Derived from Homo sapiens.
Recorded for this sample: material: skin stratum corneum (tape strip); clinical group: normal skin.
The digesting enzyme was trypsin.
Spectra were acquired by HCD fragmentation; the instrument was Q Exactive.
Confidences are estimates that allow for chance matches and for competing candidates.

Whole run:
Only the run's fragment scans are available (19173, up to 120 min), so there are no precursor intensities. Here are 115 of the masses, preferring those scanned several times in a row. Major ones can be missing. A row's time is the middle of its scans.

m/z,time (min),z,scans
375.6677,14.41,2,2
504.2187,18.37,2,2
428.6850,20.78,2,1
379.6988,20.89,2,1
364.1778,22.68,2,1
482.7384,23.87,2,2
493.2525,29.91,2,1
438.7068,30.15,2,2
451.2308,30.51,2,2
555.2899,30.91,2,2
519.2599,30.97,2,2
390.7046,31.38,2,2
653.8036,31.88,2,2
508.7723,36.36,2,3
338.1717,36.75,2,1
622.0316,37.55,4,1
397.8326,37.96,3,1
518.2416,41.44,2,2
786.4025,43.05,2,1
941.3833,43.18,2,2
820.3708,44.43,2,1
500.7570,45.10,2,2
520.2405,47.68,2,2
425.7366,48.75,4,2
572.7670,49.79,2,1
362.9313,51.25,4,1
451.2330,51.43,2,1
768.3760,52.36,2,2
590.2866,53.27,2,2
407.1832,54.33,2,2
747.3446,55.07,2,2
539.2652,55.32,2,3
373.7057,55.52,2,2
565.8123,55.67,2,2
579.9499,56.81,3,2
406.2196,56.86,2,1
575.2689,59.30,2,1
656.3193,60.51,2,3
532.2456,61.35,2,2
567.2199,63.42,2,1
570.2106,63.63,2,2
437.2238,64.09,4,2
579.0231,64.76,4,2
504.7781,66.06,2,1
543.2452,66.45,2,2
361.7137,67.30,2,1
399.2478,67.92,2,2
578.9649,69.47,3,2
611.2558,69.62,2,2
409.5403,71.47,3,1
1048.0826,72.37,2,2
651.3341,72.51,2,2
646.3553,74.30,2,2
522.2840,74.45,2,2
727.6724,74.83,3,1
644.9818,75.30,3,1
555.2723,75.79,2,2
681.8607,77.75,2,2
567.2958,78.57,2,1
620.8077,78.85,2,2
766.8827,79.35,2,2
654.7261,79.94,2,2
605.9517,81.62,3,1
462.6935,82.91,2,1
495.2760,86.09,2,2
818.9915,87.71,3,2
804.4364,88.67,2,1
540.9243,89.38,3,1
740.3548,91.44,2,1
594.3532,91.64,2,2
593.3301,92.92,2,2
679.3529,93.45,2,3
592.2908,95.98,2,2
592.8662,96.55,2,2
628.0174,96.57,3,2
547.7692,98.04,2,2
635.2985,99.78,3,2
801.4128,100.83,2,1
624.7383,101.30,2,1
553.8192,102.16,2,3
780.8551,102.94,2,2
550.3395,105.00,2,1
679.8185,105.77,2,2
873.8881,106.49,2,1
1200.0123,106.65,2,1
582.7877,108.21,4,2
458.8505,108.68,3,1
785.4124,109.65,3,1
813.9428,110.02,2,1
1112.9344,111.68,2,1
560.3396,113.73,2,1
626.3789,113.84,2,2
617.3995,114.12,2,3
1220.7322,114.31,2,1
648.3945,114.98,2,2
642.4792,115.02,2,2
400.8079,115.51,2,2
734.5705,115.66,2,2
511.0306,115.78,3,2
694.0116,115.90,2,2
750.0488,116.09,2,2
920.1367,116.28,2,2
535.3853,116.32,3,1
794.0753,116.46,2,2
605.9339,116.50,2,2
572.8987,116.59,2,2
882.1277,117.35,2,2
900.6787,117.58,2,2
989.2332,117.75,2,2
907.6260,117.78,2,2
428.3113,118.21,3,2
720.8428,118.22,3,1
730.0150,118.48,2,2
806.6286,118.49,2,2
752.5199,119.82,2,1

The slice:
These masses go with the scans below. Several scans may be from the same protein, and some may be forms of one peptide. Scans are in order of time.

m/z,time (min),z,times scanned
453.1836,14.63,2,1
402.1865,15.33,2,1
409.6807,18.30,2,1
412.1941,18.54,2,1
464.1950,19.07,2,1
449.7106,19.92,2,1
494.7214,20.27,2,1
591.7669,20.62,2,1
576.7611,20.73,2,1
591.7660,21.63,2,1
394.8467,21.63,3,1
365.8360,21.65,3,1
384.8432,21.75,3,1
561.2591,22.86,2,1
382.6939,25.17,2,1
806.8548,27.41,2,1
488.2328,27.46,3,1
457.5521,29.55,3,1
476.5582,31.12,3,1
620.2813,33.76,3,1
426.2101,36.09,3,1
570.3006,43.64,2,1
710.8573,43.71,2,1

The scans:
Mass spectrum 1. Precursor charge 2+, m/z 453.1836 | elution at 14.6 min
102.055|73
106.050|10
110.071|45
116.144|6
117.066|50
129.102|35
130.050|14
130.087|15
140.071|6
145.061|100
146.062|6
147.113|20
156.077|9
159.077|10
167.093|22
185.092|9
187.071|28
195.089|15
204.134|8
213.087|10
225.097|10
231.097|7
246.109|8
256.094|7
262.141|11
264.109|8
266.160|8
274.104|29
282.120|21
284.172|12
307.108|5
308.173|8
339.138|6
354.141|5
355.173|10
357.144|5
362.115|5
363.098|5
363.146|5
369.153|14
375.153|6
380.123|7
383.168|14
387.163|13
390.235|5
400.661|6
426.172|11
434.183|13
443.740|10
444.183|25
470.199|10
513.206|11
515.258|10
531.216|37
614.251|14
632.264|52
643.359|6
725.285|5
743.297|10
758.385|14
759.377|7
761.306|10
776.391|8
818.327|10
Shortlist:
* SGETSGHSGS | 99%
Peak identities: 106.050 -> y1 | 387.163 -> y4 | 444.183 -> y5 | 531.216 -> y6 | 632.264 -> y7 | 761.306 -> y8 | 818.327 -> y9 | 145.061 -> b2 | 274.104 -> b3 | 375.153 -> b4 | 743.297 -> b8 | 400.661 -> b9^2+ | 369.153 -> y4-H2O | 426.172 -> y5-H2O | 513.206 -> y6-H2O | 614.251 -> y7-H2O | 256.094 -> b3-H2O | 357.144 -> b4-H2O | 725.285 -> b8-H2O | 363.146 -> b8-H2O^2+ | 117.066 -> a2 | 246.109 -> a3 | 159.077 -> int. GE-CO | 167.093 -> int. GH-CO | 187.071 -> int. GE | 195.089 -> int. GH | 213.087 -> int. ET-H2O | 225.097 -> int. HS | 231.097 -> int. ET | 264.109 -> int. SGH-H2O | 282.120 -> int. SGH | 383.168 -> int. TSGH | 102.055 -> imm(E) | 110.071 -> imm(H)

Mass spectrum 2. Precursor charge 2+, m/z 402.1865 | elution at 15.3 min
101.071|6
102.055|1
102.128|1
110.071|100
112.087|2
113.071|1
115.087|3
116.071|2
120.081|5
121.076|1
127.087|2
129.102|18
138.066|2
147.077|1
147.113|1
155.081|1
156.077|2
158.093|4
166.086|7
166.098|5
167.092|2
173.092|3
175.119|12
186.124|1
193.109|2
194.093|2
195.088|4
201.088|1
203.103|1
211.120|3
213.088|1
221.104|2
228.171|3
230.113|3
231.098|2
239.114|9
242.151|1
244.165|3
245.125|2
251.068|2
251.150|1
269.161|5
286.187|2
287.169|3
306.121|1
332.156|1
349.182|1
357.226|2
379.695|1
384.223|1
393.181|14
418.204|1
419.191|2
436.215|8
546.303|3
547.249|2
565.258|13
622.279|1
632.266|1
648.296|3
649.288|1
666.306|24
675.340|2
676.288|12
Shortlist:
* HTESSSR | 98%
Peak identities: 175.119 -> y1 | 349.182 -> y3 | 436.215 -> y4 | 565.258 -> y5 | 666.306 -> y6 | 239.114 -> b2 | 158.093 -> y1-NH3 | 245.125 -> y2-NH3 | 332.156 -> y3-NH3 | 418.204 -> y4-H2O | 419.191 -> y4-NH3 | 547.249 -> y5-H2O | 648.296 -> y6-H2O | 221.104 -> b2-H2O | 306.121 -> b6-H2O^2+ | 211.120 -> a2 | 393.181 -> precursor-H2O^2+ | 203.103 -> int. TE-CO | 213.088 -> int. TE-H2O | 231.098 -> int. TE | 102.055 -> imm(E) | 110.071 -> imm(H) | 112.087 -> imm(R-NH3)

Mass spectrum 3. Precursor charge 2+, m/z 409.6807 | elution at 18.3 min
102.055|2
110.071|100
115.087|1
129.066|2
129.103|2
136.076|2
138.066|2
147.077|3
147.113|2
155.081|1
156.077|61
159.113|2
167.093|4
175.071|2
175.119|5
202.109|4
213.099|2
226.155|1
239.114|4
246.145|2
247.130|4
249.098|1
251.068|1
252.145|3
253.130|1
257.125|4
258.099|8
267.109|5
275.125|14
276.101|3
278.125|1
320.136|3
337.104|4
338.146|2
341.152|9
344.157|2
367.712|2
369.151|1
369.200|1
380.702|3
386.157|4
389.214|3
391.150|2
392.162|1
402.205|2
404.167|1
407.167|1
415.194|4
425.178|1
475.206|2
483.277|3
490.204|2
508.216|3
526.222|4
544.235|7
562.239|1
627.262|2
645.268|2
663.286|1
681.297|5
Shortlist:
* HHEASTH | 99%
Peak identities: 156.077 -> y1 | 257.125 -> y2 | 344.157 -> y3 | 415.194 -> y4 | 544.235 -> y5 | 681.297 -> y6 | 341.152 -> y6^2+ | 275.125 -> b2 | 404.167 -> b3 | 475.206 -> b4 | 562.239 -> b5 | 663.286 -> b6 | 138.066 -> y1-H2O | 239.114 -> y2-H2O | 526.222 -> y5-H2O | 386.157 -> b3-H2O | 247.130 -> a2 | 249.098 -> int. HE-H2O | 267.109 -> int. HE | 320.136 -> int. HEA-H2O | 338.146 -> int. HEA | 425.178 -> int. HEAS | 102.055 -> imm(E) | 110.071 -> imm(H)

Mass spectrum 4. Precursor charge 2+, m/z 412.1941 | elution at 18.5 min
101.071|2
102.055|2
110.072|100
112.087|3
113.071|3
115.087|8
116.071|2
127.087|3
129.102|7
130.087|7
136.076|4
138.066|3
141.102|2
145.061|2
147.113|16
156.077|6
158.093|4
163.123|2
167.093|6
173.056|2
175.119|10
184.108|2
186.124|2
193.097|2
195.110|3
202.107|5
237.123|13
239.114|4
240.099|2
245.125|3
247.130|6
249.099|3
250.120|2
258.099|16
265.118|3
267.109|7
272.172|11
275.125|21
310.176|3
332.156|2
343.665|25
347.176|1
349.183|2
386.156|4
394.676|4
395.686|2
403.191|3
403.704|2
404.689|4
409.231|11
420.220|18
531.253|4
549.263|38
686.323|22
Shortlist:
* HHEASSR | 99%
Peak identities: 175.119 -> y1 | 349.183 -> y3 | 420.220 -> y4 | 549.263 -> y5 | 686.323 -> y6 | 343.665 -> y6^2+ | 275.125 -> b2 | 158.093 -> y1-NH3 | 245.125 -> y2-NH3 | 332.156 -> y3-NH3 | 531.253 -> y5-H2O | 386.156 -> b3-H2O | 247.130 -> a2 | 403.191 -> precursor-H2O^2+ | 239.114 -> int. HE-CO | 249.099 -> int. HE-H2O | 267.109 -> int. HE | 102.055 -> imm(E) | 110.072 -> imm(H) | 112.087 -> imm(R-NH3)

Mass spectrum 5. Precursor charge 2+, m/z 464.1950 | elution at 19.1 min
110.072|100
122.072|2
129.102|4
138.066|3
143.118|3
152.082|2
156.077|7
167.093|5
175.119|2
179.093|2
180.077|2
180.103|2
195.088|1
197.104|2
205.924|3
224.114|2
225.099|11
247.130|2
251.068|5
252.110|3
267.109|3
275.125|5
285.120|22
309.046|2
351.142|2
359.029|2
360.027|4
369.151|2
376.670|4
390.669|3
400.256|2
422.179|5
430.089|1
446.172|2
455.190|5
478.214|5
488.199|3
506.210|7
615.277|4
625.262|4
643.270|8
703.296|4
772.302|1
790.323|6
Shortlist:
* HSGSHHHE | 99%
Peak identities: 285.120 -> y2 | 422.179 -> y3 | 703.296 -> y6 | 790.323 -> y7 | 225.099 -> b2 | 369.151 -> b4 | 506.210 -> b5 | 643.270 -> b6 | 390.669 -> b7^2+ | 267.109 -> y2-H2O | 351.142 -> b4-H2O | 488.199 -> b5-H2O | 625.262 -> b6-H2O | 197.104 -> a2 | 478.214 -> a5 | 615.277 -> a6 | 455.190 -> precursor-H2O^2+ | 247.130 -> int. HH-CO | 275.125 -> int. HH | 110.072 -> imm(H)

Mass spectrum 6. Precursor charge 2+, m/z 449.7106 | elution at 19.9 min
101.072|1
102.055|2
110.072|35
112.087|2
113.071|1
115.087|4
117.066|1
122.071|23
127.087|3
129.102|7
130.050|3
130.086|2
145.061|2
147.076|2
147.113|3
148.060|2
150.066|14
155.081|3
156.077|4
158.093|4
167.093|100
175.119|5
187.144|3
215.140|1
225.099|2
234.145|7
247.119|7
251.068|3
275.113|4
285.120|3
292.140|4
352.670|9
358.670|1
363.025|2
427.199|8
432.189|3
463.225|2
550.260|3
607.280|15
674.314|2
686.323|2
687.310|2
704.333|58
Shortlist:
* GHPGSSSGGR | 99%
Peak identities: 175.119 -> y1 | 463.225 -> y5 | 550.260 -> y6 | 607.280 -> y7 | 704.333 -> y8 | 352.670 -> y8^2+ | 292.140 -> b3 | 158.093 -> y1-NH3 | 686.323 -> y8-H2O | 687.310 -> y8-NH3 | 167.093 -> a2 | 117.066 -> int. GS-CO | 127.087 -> int. PG-CO | 145.061 -> int. GS | 155.081 -> int. PG | 110.072 -> imm(H) | 112.087 -> imm(R-NH3)

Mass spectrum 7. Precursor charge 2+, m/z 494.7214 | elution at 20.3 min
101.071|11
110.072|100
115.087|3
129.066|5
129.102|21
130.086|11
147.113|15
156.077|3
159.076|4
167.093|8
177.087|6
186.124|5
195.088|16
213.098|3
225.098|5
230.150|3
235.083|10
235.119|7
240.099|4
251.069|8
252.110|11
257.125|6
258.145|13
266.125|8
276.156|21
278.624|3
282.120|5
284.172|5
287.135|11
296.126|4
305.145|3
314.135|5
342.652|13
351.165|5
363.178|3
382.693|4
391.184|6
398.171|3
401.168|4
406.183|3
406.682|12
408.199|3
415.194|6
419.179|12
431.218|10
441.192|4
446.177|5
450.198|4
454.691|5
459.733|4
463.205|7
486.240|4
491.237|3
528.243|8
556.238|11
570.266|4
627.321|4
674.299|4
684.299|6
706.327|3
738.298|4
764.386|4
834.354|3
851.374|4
Shortlist:
* HGSHHQQSA | 99%
Peak identities: 177.087 -> y2 | 305.145 -> y3 | 570.266 -> y5 | 851.374 -> y8 | 195.088 -> b2 | 282.120 -> b3 | 419.179 -> b4 | 556.238 -> b5 | 278.624 -> b5^2+ | 684.299 -> b6 | 342.652 -> b6^2+ | 406.682 -> b7^2+ | 450.198 -> b8^2+ | 159.076 -> y2-H2O | 287.135 -> y3-H2O | 415.194 -> y4-H2O | 834.354 -> y8-NH3 | 401.168 -> b4-H2O | 398.171 -> b7-NH3^2+ | 441.192 -> b8-H2O^2+ | 167.093 -> a2 | 391.184 -> a4 | 528.243 -> a5 | 225.098 -> int. SH | 257.125 -> int. QQ | 266.125 -> int. HQ | 101.071 -> imm(Q) | 110.072 -> imm(H)

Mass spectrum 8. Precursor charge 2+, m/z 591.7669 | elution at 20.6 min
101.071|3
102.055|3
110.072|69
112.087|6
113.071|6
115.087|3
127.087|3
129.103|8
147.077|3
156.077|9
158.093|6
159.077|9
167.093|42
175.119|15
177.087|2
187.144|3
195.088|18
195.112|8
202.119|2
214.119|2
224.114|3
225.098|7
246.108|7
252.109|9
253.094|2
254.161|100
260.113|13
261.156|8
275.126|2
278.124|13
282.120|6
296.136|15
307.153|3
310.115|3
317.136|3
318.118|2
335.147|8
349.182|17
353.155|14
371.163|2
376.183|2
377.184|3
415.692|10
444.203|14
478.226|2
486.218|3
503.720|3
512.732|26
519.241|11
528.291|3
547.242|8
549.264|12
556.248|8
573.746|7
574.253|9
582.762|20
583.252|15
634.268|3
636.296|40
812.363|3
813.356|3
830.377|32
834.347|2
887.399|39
Shortlist:
* ASHGH[Carbamidomethyl]SAESSR | 90%
Peak identities: 175.119 -> y1 | 349.182 -> y3 | 478.226 -> y4 | 549.264 -> y5 | 636.296 -> y6 | 830.377 -> y7 | 415.692 -> y7^2+ | 887.399 -> y8 | 444.203 -> y8^2+ | 512.732 -> y9^2+ | 556.248 -> y10^2+ | 159.077 -> b2 | 296.136 -> b3 | 353.155 -> b4 | 547.242 -> b5 | 634.268 -> b6 | 834.347 -> b8 | 158.093 -> y1-NH3 | 812.363 -> y7-H2O | 813.356 -> y7-NH3 | 278.124 -> b3-H2O | 335.147 -> b4-H2O | 519.241 -> a5 | 582.762 -> precursor-H2O^2+ | 583.252 -> precursor-NH3^2+ | 167.093 -> int. HG-CO | 195.088 -> int. HG | 224.114 -> int. GH[Carbamidomethyl]-CO | 225.098 -> int. SH | 252.109 -> int. GH[Carbamidomethyl] | 282.120 -> int. H[Carbamidomethyl]S | 102.055 -> imm(E) | 110.072 -> imm(H) | 112.087 -> imm(R-NH3)

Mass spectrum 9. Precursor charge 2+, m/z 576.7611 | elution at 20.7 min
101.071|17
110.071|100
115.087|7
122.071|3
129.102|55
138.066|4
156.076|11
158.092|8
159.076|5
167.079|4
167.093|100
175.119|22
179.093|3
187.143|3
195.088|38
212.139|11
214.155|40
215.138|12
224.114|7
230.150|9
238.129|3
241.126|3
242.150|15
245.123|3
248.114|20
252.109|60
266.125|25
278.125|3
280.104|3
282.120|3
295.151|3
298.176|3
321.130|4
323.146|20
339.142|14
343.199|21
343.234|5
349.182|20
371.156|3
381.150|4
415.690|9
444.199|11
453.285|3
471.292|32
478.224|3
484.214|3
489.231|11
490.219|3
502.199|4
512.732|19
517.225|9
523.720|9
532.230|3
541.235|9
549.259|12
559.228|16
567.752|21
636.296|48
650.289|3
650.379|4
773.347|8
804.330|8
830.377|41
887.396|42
Shortlist:
* AGHGH[Carbamidomethyl]SAESSR | 75%
Peak identities: 175.119 -> y1 | 349.182 -> y3 | 478.224 -> y4 | 549.259 -> y5 | 636.296 -> y6 | 830.377 -> y7 | 415.690 -> y7^2+ | 887.396 -> y8 | 444.199 -> y8^2+ | 512.732 -> y9^2+ | 541.235 -> y10^2+ | 266.125 -> b3 | 323.146 -> b4 | 517.225 -> b5 | 804.330 -> b8 | 158.092 -> y1-NH3 | 245.123 -> y2-NH3 | 532.230 -> y5-NH3 | 248.114 -> b3-H2O | 101.071 -> a2 | 238.129 -> a3 | 295.151 -> a4 | 489.231 -> a5 | 567.752 -> precursor-H2O^2+ | 159.076 -> int. SA | 167.093 -> int. GH-CO | 195.088 -> int. GH | 224.114 -> int. GH[Carbamidomethyl]-CO | 252.109 -> int. GH[Carbamidomethyl] | 282.120 -> int. H[Carbamidomethyl]S | 321.130 -> int. GH[Carbamidomethyl]S-H2O | 339.142 -> int. GH[Carbamidomethyl]S | 110.071 -> imm(H)

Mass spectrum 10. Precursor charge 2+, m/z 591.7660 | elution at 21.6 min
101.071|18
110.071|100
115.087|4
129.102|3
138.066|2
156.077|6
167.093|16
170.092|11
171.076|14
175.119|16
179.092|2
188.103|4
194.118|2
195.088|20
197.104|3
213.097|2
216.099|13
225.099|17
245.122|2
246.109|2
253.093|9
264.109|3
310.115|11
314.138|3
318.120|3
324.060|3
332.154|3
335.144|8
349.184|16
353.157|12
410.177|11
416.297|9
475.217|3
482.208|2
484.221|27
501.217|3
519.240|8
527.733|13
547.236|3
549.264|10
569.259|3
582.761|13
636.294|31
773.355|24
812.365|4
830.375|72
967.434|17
The same precursor as scan 8. A modification may sit on another residue here, which would move the fragments between the two sites. The peaks in common include that scan's b5, y1, y3, y5 and y6.
Shortlist:
* [Carbamidomethyl]-ASHGHSAESSR | 90%
Peak identities: 175.119 -> y1 | 349.184 -> y3 | 549.264 -> y5 | 636.294 -> y6 | 773.355 -> y7 | 830.375 -> y8 | 967.434 -> y9 | 484.221 -> y9^2+ | 527.733 -> y10^2+ | 216.099 -> b2 | 353.157 -> b3 | 410.177 -> b4 | 547.236 -> b5 | 245.122 -> y2-NH3 | 332.154 -> y3-NH3 | 812.365 -> y8-H2O | 475.217 -> y9-H2O^2+ | 335.144 -> b3-H2O | 101.071 -> a1 | 188.103 -> a2 | 519.240 -> a5 | 582.761 -> precursor-H2O^2+ | 167.093 -> int. HG-CO | 195.088 -> int. HG | 197.104 -> int. SH-CO | 225.099 -> int. SH | 110.071 -> imm(H)

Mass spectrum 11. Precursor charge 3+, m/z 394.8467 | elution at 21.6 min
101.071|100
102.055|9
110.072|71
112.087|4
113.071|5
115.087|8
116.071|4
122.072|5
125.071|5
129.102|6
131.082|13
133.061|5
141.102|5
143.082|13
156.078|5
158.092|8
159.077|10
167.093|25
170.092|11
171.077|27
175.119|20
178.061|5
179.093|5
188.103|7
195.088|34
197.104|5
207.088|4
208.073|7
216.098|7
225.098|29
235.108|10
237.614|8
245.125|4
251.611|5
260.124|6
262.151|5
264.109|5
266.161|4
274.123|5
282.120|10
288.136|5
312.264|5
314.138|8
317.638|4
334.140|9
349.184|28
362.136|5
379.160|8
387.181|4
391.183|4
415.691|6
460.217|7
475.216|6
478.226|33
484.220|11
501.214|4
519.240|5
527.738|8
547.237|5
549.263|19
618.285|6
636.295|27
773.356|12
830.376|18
Same neutral mass as scan 10, at another charge and at about the same time. Shared peaks include scan 10's y1, y3, y5, y6, y7, y8, y9^2+ and y10^2+.
Shortlist:
* [Carbamidomethyl]-ASHGHSAESSR | 90%
Peak identities: 175.119 -> y1 | 262.151 -> y2 | 349.184 -> y3 | 478.226 -> y4 | 549.263 -> y5 | 636.295 -> y6 | 773.356 -> y7 | 387.181 -> y7^2+ | 830.376 -> y8 | 415.691 -> y8^2+ | 484.220 -> y9^2+ | 527.738 -> y10^2+ | 216.098 -> b2 | 547.237 -> b5 | 274.123 -> b5^2+ | 317.638 -> b6^2+ | 158.092 -> y1-NH3 | 245.125 -> y2-NH3 | 460.217 -> y4-H2O | 618.285 -> y6-H2O | 475.216 -> y9-H2O^2+ | 101.071 -> a1 | 188.103 -> a2 | 519.240 -> a5 | 131.082 -> int. SA-CO | 159.077 -> int. SA | 167.093 -> int. HG-CO | 195.088 -> int. HG | 197.104 -> int. SH-CO | 207.088 -> int. SH-H2O | 225.098 -> int. SH | 264.109 -> int. SHG-H2O | 282.120 -> int. SHG | 102.055 -> imm(E) | 110.072 -> imm(H) | 112.087 -> imm(R-NH3)

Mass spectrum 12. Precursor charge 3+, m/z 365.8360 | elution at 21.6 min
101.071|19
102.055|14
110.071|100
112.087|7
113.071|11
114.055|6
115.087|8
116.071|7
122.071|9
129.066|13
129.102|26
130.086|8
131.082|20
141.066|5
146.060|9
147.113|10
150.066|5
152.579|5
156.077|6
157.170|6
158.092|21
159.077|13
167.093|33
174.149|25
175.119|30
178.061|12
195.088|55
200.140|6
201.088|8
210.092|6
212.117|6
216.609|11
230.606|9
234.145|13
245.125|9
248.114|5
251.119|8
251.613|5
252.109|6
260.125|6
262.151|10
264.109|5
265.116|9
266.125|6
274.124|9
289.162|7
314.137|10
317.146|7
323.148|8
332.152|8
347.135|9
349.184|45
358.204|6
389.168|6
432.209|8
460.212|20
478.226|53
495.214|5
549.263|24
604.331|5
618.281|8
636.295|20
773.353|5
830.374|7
Shortlist:
* AGHGHSAESSR | 99%
Peak identities: 175.119 -> y1 | 262.151 -> y2 | 349.184 -> y3 | 478.226 -> y4 | 549.263 -> y5 | 636.295 -> y6 | 773.353 -> y7 | 830.374 -> y8 | 129.066 -> b2 | 266.125 -> b3 | 323.148 -> b4 | 230.606 -> b5^2+ | 274.124 -> b6^2+ | 618.281 -> b7 | 158.092 -> y1-NH3 | 245.125 -> y2-NH3 | 460.212 -> y4-H2O | 248.114 -> b3-H2O | 265.116 -> b6-H2O^2+ | 101.071 -> a2 | 131.082 -> int. SA-CO | 141.066 -> int. SA-H2O | 159.077 -> int. SA | 167.093 -> int. GH-CO | 195.088 -> int. GH | 201.088 -> int. AE | 252.109 -> int. GHG | 389.168 -> int. GHGH | 102.055 -> imm(E) | 110.071 -> imm(H) | 112.087 -> imm(R-NH3)

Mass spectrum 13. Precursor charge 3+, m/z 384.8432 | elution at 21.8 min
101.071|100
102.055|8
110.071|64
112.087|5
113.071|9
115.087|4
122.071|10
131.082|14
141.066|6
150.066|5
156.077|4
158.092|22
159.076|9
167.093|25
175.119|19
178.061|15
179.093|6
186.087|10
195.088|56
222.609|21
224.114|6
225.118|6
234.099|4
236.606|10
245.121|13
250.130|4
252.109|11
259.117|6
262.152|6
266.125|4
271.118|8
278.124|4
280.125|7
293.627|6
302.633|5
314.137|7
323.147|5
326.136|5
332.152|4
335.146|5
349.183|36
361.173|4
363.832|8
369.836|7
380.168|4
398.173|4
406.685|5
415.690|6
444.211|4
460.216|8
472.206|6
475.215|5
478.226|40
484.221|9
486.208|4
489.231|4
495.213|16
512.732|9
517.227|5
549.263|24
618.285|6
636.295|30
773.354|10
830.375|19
Compared with scan 12, this peptide measures about 57.02 Da heavier. The peaks in common include scan 12's y1, y2, y3, y4, y5, y6, y7 and y8. Shifted by that mass, divided by the ion's charge: that scan's b2 to 186.087, b3 to 323.147, b4 to 380.168, b5^2+ to 259.117, b6^2+ to 302.633.
Shortlist:
* [Carbamidomethyl]-AGHGHSAESSR | 90%
Peak identities: 175.119 -> y1 | 262.152 -> y2 | 349.183 -> y3 | 478.226 -> y4 | 549.263 -> y5 | 636.295 -> y6 | 773.354 -> y7 | 830.375 -> y8 | 415.690 -> y8^2+ | 484.221 -> y9^2+ | 512.732 -> y10^2+ | 186.087 -> b2 | 323.147 -> b3 | 380.168 -> b4 | 517.227 -> b5 | 259.117 -> b5^2+ | 302.633 -> b6^2+ | 460.216 -> y4-H2O | 618.285 -> y6-H2O | 406.685 -> y8-H2O^2+ | 475.215 -> y9-H2O^2+ | 293.627 -> b6-H2O^2+ | 101.071 -> a1 | 158.092 -> a2 | 489.231 -> a5 | 131.082 -> int. SA-CO | 141.066 -> int. SA-H2O | 159.076 -> int. SA | 167.093 -> int. GH-CO | 195.088 -> int. GH | 252.109 -> int. GHG | 102.055 -> imm(E) | 110.071 -> imm(H) | 112.087 -> imm(R-NH3)

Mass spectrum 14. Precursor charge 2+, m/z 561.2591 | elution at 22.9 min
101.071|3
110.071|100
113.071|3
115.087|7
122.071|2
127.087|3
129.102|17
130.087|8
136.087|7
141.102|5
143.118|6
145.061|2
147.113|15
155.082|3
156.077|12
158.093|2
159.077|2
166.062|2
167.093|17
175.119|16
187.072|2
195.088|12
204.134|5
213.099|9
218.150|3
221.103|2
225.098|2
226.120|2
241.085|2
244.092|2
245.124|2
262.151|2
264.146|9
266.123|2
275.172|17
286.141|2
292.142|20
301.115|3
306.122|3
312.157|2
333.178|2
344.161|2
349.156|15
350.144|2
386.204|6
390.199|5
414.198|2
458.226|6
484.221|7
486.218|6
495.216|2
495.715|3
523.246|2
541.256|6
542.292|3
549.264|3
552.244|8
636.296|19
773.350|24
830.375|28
Relative to scan 12, the neutral mass is about 26.02 Da heavier. Recurring here: scan 12's y1, y2, y5, y6, y7 and y8. Moved by the same mass: that scan's b2 to 155.082, b3 to 292.142.
Shortlist:
* [Delta:H(2)C(2)]-AGHGHSAESSR | 90%
Peak identities: 175.119 -> y1 | 262.151 -> y2 | 549.264 -> y5 | 636.296 -> y6 | 773.350 -> y7 | 830.375 -> y8 | 484.221 -> y9^2+ | 155.082 -> b2 | 292.142 -> b3 | 486.218 -> b5 | 158.093 -> y1-NH3 | 245.124 -> y2-NH3 | 127.087 -> a2 | 264.146 -> a3 | 458.226 -> a5 | 159.077 -> int. SA | 167.093 -> int. GH-CO | 195.088 -> int. GH | 225.098 -> int. HS | 110.071 -> imm(H)

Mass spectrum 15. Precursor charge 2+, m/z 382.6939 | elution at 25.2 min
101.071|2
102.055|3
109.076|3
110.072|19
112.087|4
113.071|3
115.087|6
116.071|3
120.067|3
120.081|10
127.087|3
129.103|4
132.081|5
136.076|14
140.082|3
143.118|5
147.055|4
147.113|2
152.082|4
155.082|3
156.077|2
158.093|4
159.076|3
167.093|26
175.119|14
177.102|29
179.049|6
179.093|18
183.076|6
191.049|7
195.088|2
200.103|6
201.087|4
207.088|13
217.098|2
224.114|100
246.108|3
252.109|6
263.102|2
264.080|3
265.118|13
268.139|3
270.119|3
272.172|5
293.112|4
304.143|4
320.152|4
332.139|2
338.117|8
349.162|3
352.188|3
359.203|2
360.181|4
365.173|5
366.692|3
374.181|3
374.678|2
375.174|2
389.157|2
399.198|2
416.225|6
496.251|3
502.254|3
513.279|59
Shortlist: no confident match

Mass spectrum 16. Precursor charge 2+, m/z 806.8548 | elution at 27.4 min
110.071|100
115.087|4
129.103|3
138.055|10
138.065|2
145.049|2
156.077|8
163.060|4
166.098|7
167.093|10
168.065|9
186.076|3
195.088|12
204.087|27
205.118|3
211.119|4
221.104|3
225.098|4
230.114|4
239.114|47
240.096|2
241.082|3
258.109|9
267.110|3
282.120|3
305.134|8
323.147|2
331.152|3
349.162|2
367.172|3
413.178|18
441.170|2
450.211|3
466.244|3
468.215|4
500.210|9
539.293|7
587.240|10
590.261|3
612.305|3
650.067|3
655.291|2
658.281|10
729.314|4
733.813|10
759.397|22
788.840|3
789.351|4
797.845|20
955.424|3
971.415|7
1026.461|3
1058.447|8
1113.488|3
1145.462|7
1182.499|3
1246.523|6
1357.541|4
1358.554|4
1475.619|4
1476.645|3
Shortlist:
* HTQTSSGGQAASSHEQ | 99%
Peak identities: 413.178 -> y3 | 500.210 -> y4 | 587.240 -> y5 | 658.281 -> y6 | 729.314 -> y7 | 971.415 -> y10 | 1058.447 -> y11 | 1145.462 -> y12 | 1246.523 -> y13 | 1475.619 -> y15 | 239.114 -> b2 | 367.172 -> b3 | 468.215 -> b4 | 955.424 -> b10 | 1026.461 -> b11 | 1113.488 -> b12 | 733.813 -> b15^2+ | 258.109 -> y2-H2O | 1357.541 -> y14-NH3 | 221.104 -> b2-H2O | 349.162 -> b3-H2O | 450.211 -> b4-H2O | 1182.499 -> b13-H2O | 211.119 -> a2 | 797.845 -> precursor-H2O^2+ | 225.098 -> int. SH | 230.114 -> int. TQ | 267.110 -> int. HE | 441.170 -> int. SSHE | 110.071 -> imm(H) | 1358.554 -> y14-NH3 isotope

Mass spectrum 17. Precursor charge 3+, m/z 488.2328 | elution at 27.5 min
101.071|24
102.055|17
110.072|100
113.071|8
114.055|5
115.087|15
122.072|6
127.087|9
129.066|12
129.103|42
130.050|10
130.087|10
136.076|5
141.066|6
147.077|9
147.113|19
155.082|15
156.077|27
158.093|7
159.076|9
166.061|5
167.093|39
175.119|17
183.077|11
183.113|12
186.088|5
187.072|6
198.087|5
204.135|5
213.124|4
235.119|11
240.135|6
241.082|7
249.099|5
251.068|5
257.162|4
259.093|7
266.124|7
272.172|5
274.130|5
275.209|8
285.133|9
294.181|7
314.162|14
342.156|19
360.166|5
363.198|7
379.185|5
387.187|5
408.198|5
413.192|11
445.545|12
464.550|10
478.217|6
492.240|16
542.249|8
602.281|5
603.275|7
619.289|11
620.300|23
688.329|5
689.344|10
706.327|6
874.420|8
Shortlist:
* AGPHQQSHQESTR | 99%
Peak identities: 175.119 -> y1 | 363.198 -> y3 | 492.240 -> y4 | 620.300 -> y5 | 379.185 -> y6^2+ | 445.545 -> y11^3+ | 464.550 -> y12^3+ | 129.066 -> b2 | 619.289 -> b6 | 706.327 -> b7 | 158.093 -> y1-NH3 | 603.275 -> y5-NH3 | 478.217 -> y8-NH3^2+ | 542.249 -> y9-NH3^2+ | 413.192 -> b8-H2O^2+ | 101.071 -> a2 | 102.055 -> imm(E) | 110.072 -> imm(H)

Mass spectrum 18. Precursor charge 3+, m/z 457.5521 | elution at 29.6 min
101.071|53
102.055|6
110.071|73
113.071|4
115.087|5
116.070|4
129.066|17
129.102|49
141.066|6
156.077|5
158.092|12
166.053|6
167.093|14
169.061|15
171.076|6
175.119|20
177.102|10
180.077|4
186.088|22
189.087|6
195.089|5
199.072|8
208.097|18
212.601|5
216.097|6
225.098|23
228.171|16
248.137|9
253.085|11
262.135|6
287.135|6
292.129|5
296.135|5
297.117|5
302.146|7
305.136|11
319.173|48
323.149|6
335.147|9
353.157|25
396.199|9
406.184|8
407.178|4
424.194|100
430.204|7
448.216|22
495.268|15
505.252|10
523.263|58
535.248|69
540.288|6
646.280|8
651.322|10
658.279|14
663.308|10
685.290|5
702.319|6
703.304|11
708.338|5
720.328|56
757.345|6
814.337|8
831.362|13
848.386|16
Shortlist:
* HSQAVQGQSEGSR | 99%
Peak identities: 175.119 -> y1 | 319.173 -> y3 | 448.216 -> y4 | 535.248 -> y5 | 663.308 -> y6 | 720.328 -> y7 | 848.386 -> y8 | 225.098 -> b2 | 353.157 -> b3 | 424.194 -> b4 | 212.601 -> b4^2+ | 523.263 -> b5 | 262.135 -> b5^2+ | 651.322 -> b6 | 708.338 -> b7 | 158.092 -> y1-NH3 | 302.146 -> y3-NH3 | 430.204 -> y4-H2O | 216.097 -> y4-NH3^2+ | 646.280 -> y6-NH3 | 323.149 -> y6-H2O^2+ | 702.319 -> y7-H2O | 703.304 -> y7-NH3 | 831.362 -> y8-NH3 | 335.147 -> b3-H2O | 406.184 -> b4-H2O | 505.252 -> b5-H2O | 396.199 -> a4 | 495.268 -> a5 | 186.088 -> int. QG | 287.135 -> int. SQA | 101.071 -> imm(Q) | 102.055 -> imm(E) | 110.071 -> imm(H)

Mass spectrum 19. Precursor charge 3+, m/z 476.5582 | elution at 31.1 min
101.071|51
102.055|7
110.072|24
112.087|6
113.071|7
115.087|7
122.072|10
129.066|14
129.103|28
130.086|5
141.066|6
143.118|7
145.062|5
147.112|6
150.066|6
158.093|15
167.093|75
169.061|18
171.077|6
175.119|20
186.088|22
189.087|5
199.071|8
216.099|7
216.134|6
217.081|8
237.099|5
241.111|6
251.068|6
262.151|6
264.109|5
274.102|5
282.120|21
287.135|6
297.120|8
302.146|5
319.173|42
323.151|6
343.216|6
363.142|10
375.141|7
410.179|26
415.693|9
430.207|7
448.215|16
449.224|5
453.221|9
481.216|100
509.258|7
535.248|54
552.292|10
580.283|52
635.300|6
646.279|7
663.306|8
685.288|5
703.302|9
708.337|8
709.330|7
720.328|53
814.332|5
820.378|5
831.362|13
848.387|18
Shortlist:
* [Carbamidomethyl]-HSQAVQGQSEGSR | 50%
* H[Carbamidomethyl]SQAVQGQSEGSR | 25%
Peak identities (first sequence): 175.119 -> y1 | 262.151 -> y2 | 319.173 -> y3 | 448.215 -> y4 | 535.248 -> y5 | 663.306 -> y6 | 720.328 -> y7 | 848.387 -> y8 | 282.120 -> b2 | 410.179 -> b3 | 481.216 -> b4 | 241.111 -> b4^2+ | 580.283 -> b5 | 708.337 -> b6 | 158.093 -> y1-NH3 | 302.146 -> y3-NH3 | 430.207 -> y4-H2O | 216.099 -> y4-NH3^2+ | 646.279 -> y6-NH3 | 323.151 -> y6-H2O^2+ | 703.302 -> y7-NH3 | 831.362 -> y8-NH3 | 415.693 -> y8-H2O^2+ | 264.109 -> b2-H2O | 167.093 -> a1 | 453.221 -> a4 | 552.292 -> a5 | 145.062 -> int. GS | 186.088 -> int. QG | 189.087 -> int. SE-CO | 199.071 -> int. SE-H2O | 217.081 -> int. SE | 274.102 -> int. SEG | 287.135 -> int. SQA | 101.071 -> imm(Q) | 102.055 -> imm(E) | 110.072 -> imm(H) | 112.087 -> imm(R-NH3)

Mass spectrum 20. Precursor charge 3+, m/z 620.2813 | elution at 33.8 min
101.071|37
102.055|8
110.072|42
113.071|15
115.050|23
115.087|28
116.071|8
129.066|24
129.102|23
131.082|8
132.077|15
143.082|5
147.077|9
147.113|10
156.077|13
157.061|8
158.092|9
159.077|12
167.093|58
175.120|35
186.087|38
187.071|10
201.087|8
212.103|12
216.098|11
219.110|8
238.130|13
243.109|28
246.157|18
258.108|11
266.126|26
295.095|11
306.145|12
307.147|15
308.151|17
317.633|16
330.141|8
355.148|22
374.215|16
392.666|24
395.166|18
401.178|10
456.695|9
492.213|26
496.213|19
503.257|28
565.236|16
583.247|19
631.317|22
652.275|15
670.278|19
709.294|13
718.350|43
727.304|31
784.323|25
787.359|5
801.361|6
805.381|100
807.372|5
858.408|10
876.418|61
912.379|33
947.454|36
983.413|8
Shortlist:
* [Carbamidomethyl]-HAETSSGGQAASSQEQAR | 50%
* H[Carbamidomethyl]AETSSGGQAASSQEQAR | 20%
Peak identities (first sequence): 175.120 -> y1 | 246.157 -> y2 | 374.215 -> y3 | 503.257 -> y4 | 631.317 -> y5 | 718.350 -> y6 | 805.381 -> y7 | 876.418 -> y8 | 947.454 -> y9 | 266.126 -> b2 | 395.166 -> b3 | 496.213 -> b4 | 583.247 -> b5 | 670.278 -> b6 | 727.304 -> b7 | 784.323 -> b8 | 392.666 -> b8^2+ | 912.379 -> b9 | 456.695 -> b9^2+ | 983.413 -> b10 | 492.213 -> b10^2+ | 158.092 -> y1-NH3 | 858.408 -> y8-H2O | 565.236 -> b5-H2O | 652.275 -> b6-H2O | 709.294 -> b7-H2O | 355.148 -> b7-H2O^2+ | 167.093 -> a1 | 238.130 -> a2 | 115.050 -> int. GG | 115.087 -> int. AA-CO | 131.082 -> int. AS-CO | 143.082 -> int. AA | 159.077 -> int. AS | 186.087 -> int. GQ | 201.087 -> int. AE | 216.098 -> int. SQ | 243.109 -> int. GGQ | 258.108 -> int. QE | 330.141 -> int. SGGQ | 101.071 -> imm(Q) | 102.055 -> imm(E) | 110.072 -> imm(H)

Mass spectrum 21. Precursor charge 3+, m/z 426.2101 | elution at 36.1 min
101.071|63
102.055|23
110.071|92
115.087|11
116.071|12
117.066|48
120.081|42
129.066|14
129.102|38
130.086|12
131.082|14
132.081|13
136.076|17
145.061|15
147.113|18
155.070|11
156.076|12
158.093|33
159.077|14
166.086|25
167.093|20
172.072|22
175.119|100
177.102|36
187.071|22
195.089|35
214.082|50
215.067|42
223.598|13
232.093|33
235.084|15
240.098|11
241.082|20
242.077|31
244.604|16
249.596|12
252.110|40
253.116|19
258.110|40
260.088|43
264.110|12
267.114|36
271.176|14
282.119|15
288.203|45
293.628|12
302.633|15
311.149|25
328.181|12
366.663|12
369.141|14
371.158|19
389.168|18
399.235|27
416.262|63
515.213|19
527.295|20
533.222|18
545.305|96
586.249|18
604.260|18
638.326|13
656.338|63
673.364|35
Shortlist:
* NHHGSAQEQLR | 99%
Peak identities: 175.119 -> y1 | 288.203 -> y2 | 416.262 -> y3 | 545.305 -> y4 | 673.364 -> y5 | 252.110 -> b2 | 389.168 -> b3 | 195.089 -> b3^2+ | 223.598 -> b4^2+ | 533.222 -> b5 | 267.114 -> b5^2+ | 604.260 -> b6 | 302.633 -> b6^2+ | 366.663 -> b7^2+ | 158.093 -> y1-NH3 | 271.176 -> y2-NH3 | 399.235 -> y3-NH3 | 527.295 -> y4-H2O | 656.338 -> y5-NH3 | 328.181 -> y5-H2O^2+ | 235.084 -> b2-NH3 | 371.158 -> b3-H2O | 515.213 -> b5-H2O | 258.110 -> b5-H2O^2+ | 586.249 -> b6-H2O | 293.628 -> b6-H2O^2+ | 117.066 -> int. GS-CO | 131.082 -> int. SA-CO | 145.061 -> int. GS | 159.077 -> int. SA | 264.110 -> int. HGS-H2O | 282.119 -> int. HGS | 101.071 -> imm(Q) | 102.055 -> imm(E) | 110.071 -> imm(H)

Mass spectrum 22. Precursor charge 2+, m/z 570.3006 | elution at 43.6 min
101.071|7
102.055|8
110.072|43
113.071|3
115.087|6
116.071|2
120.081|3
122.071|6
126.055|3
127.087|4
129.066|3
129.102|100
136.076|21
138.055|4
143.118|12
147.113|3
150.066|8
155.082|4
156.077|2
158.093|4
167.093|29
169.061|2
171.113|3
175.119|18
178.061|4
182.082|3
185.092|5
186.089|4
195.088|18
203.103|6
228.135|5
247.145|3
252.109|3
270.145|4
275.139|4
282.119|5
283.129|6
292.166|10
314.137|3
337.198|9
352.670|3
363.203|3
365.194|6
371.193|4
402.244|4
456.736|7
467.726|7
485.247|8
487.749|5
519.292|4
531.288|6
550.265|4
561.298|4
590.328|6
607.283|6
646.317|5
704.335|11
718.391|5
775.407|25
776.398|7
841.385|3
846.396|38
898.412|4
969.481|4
Shortlist:
* GIGHGQASSAVR | 99%
Peak identities: 175.119 -> y1 | 519.292 -> y5 | 590.328 -> y6 | 718.391 -> y7 | 775.407 -> y8 | 456.736 -> y9^2+ | 969.481 -> y10 | 485.247 -> y10^2+ | 171.113 -> b2 | 228.135 -> b3 | 365.194 -> b4 | 158.093 -> y1-NH3 | 143.118 -> a2 | 337.198 -> a4 | 561.298 -> precursor-H2O^2+ | 252.109 -> int. GHG | 101.071 -> imm(Q) | 110.072 -> imm(H)

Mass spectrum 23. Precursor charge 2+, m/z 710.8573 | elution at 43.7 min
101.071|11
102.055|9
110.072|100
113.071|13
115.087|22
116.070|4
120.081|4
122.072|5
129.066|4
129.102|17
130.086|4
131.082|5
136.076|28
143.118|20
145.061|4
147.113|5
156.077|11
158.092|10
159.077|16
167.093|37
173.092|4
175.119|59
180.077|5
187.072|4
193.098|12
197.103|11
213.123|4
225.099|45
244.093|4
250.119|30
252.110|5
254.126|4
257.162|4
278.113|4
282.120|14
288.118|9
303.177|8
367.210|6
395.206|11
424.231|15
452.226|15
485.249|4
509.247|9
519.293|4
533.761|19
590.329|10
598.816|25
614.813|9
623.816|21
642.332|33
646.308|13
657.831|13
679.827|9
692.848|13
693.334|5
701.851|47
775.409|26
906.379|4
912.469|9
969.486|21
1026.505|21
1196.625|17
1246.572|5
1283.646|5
Compared with scan 22, the neutral mass is about 281.11 Da heavier. Shared peaks include that scan's y1, y5, y6 and y8. Moved by the same mass: that scan's b2 to 452.226 (b5 here), b4 to 646.308 (b6 here).
Shortlist:
* HSGIGH[Carbamidomethyl]GQASSAVR | 70%
Peak identities: 175.119 -> y1 | 519.293 -> y5 | 590.329 -> y6 | 775.409 -> y8 | 969.486 -> y9 | 485.249 -> y9^2+ | 1026.505 -> y10 | 1196.625 -> y12 | 598.816 -> y12^2+ | 1283.646 -> y13 | 642.332 -> y13^2+ | 225.099 -> b2 | 282.120 -> b3 | 395.206 -> b4 | 452.226 -> b5 | 646.308 -> b6 | 158.092 -> y1-NH3 | 257.162 -> y2-NH3 | 197.103 -> a2 | 254.126 -> a3 | 367.210 -> a4 | 424.231 -> a5 | 701.851 -> precursor-H2O^2+ | 131.082 -> int. AS-CO | 145.061 -> int. SG | 159.077 -> int. AS | 252.110 -> int. GH[Carbamidomethyl] | 101.071 -> imm(Q) | 110.072 -> imm(H)

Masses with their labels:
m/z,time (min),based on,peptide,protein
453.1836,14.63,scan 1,SGETSGHSGS,FLG
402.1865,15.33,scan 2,HTESSSR,FLG
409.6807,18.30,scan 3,HHEASTH,FLG
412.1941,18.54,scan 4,HHEASSR,FLG
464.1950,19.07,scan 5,HSGSHHHE,FLG
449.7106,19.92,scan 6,GHPGSSSGGR,FLG
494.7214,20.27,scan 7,HGSHHQQSA,FLG
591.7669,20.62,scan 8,ASHGH[Carbamidomethyl]SAESSR,FLG
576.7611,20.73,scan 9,AGHGH[Carbamidomethyl]SAESSR (uncertain),"FLG, if the peptide is right"
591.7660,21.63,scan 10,[Carbamidomethyl]-ASHGHSAESSR,FLG
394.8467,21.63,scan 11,[Carbamidomethyl]-ASHGHSAESSR,FLG
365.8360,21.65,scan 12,AGHGHSAESSR,FLG
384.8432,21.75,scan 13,[Carbamidomethyl]-AGHGHSAESSR,FLG
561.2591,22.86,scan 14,[Delta:H(2)C(2)]-AGHGHSAESSR,FLG
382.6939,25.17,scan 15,unassigned,-
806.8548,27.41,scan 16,HTQTSSGGQAASSHEQ,FLG
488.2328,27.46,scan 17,AGPHQQSHQESTR,FLG
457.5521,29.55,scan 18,HSQAVQGQSEGSR,FLG
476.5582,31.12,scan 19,[Carbamidomethyl]-HSQAVQGQSEGSR (only a guess),"FLG, if the peptide is right"
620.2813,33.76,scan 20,[Carbamidomethyl]-HAETSSGGQAASSQEQAR (uncertain),"FLG, if the peptide is right"
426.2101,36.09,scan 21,NHHGSAQEQLR,FLG
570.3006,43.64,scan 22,GIGHGQASSAVR,FLG
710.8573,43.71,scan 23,HSGIGH[Carbamidomethyl]GQASSAVR (uncertain),"FLG, if the peptide is right"

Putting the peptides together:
- Scans 1, 2, 3, 4, 5, 6, 7, 8, 10, 11, 12, 13, 14, 16, 17, 18, 21 and 22: 14 peptides of Filaggrin (FLG, P20930). These scans cover residues 1641-1651, 1740-1752, 1885-1891, 1981-1987, 2021-2032, 2205-2212, 2290-2300, 2330-2338, 2464-2473, 2590-2600, 2630-2645, 2728-2737, 2858-2864 and 2870-2882 of its 4061 residues. Scans 9, 19, 20 and 23 may belong here too.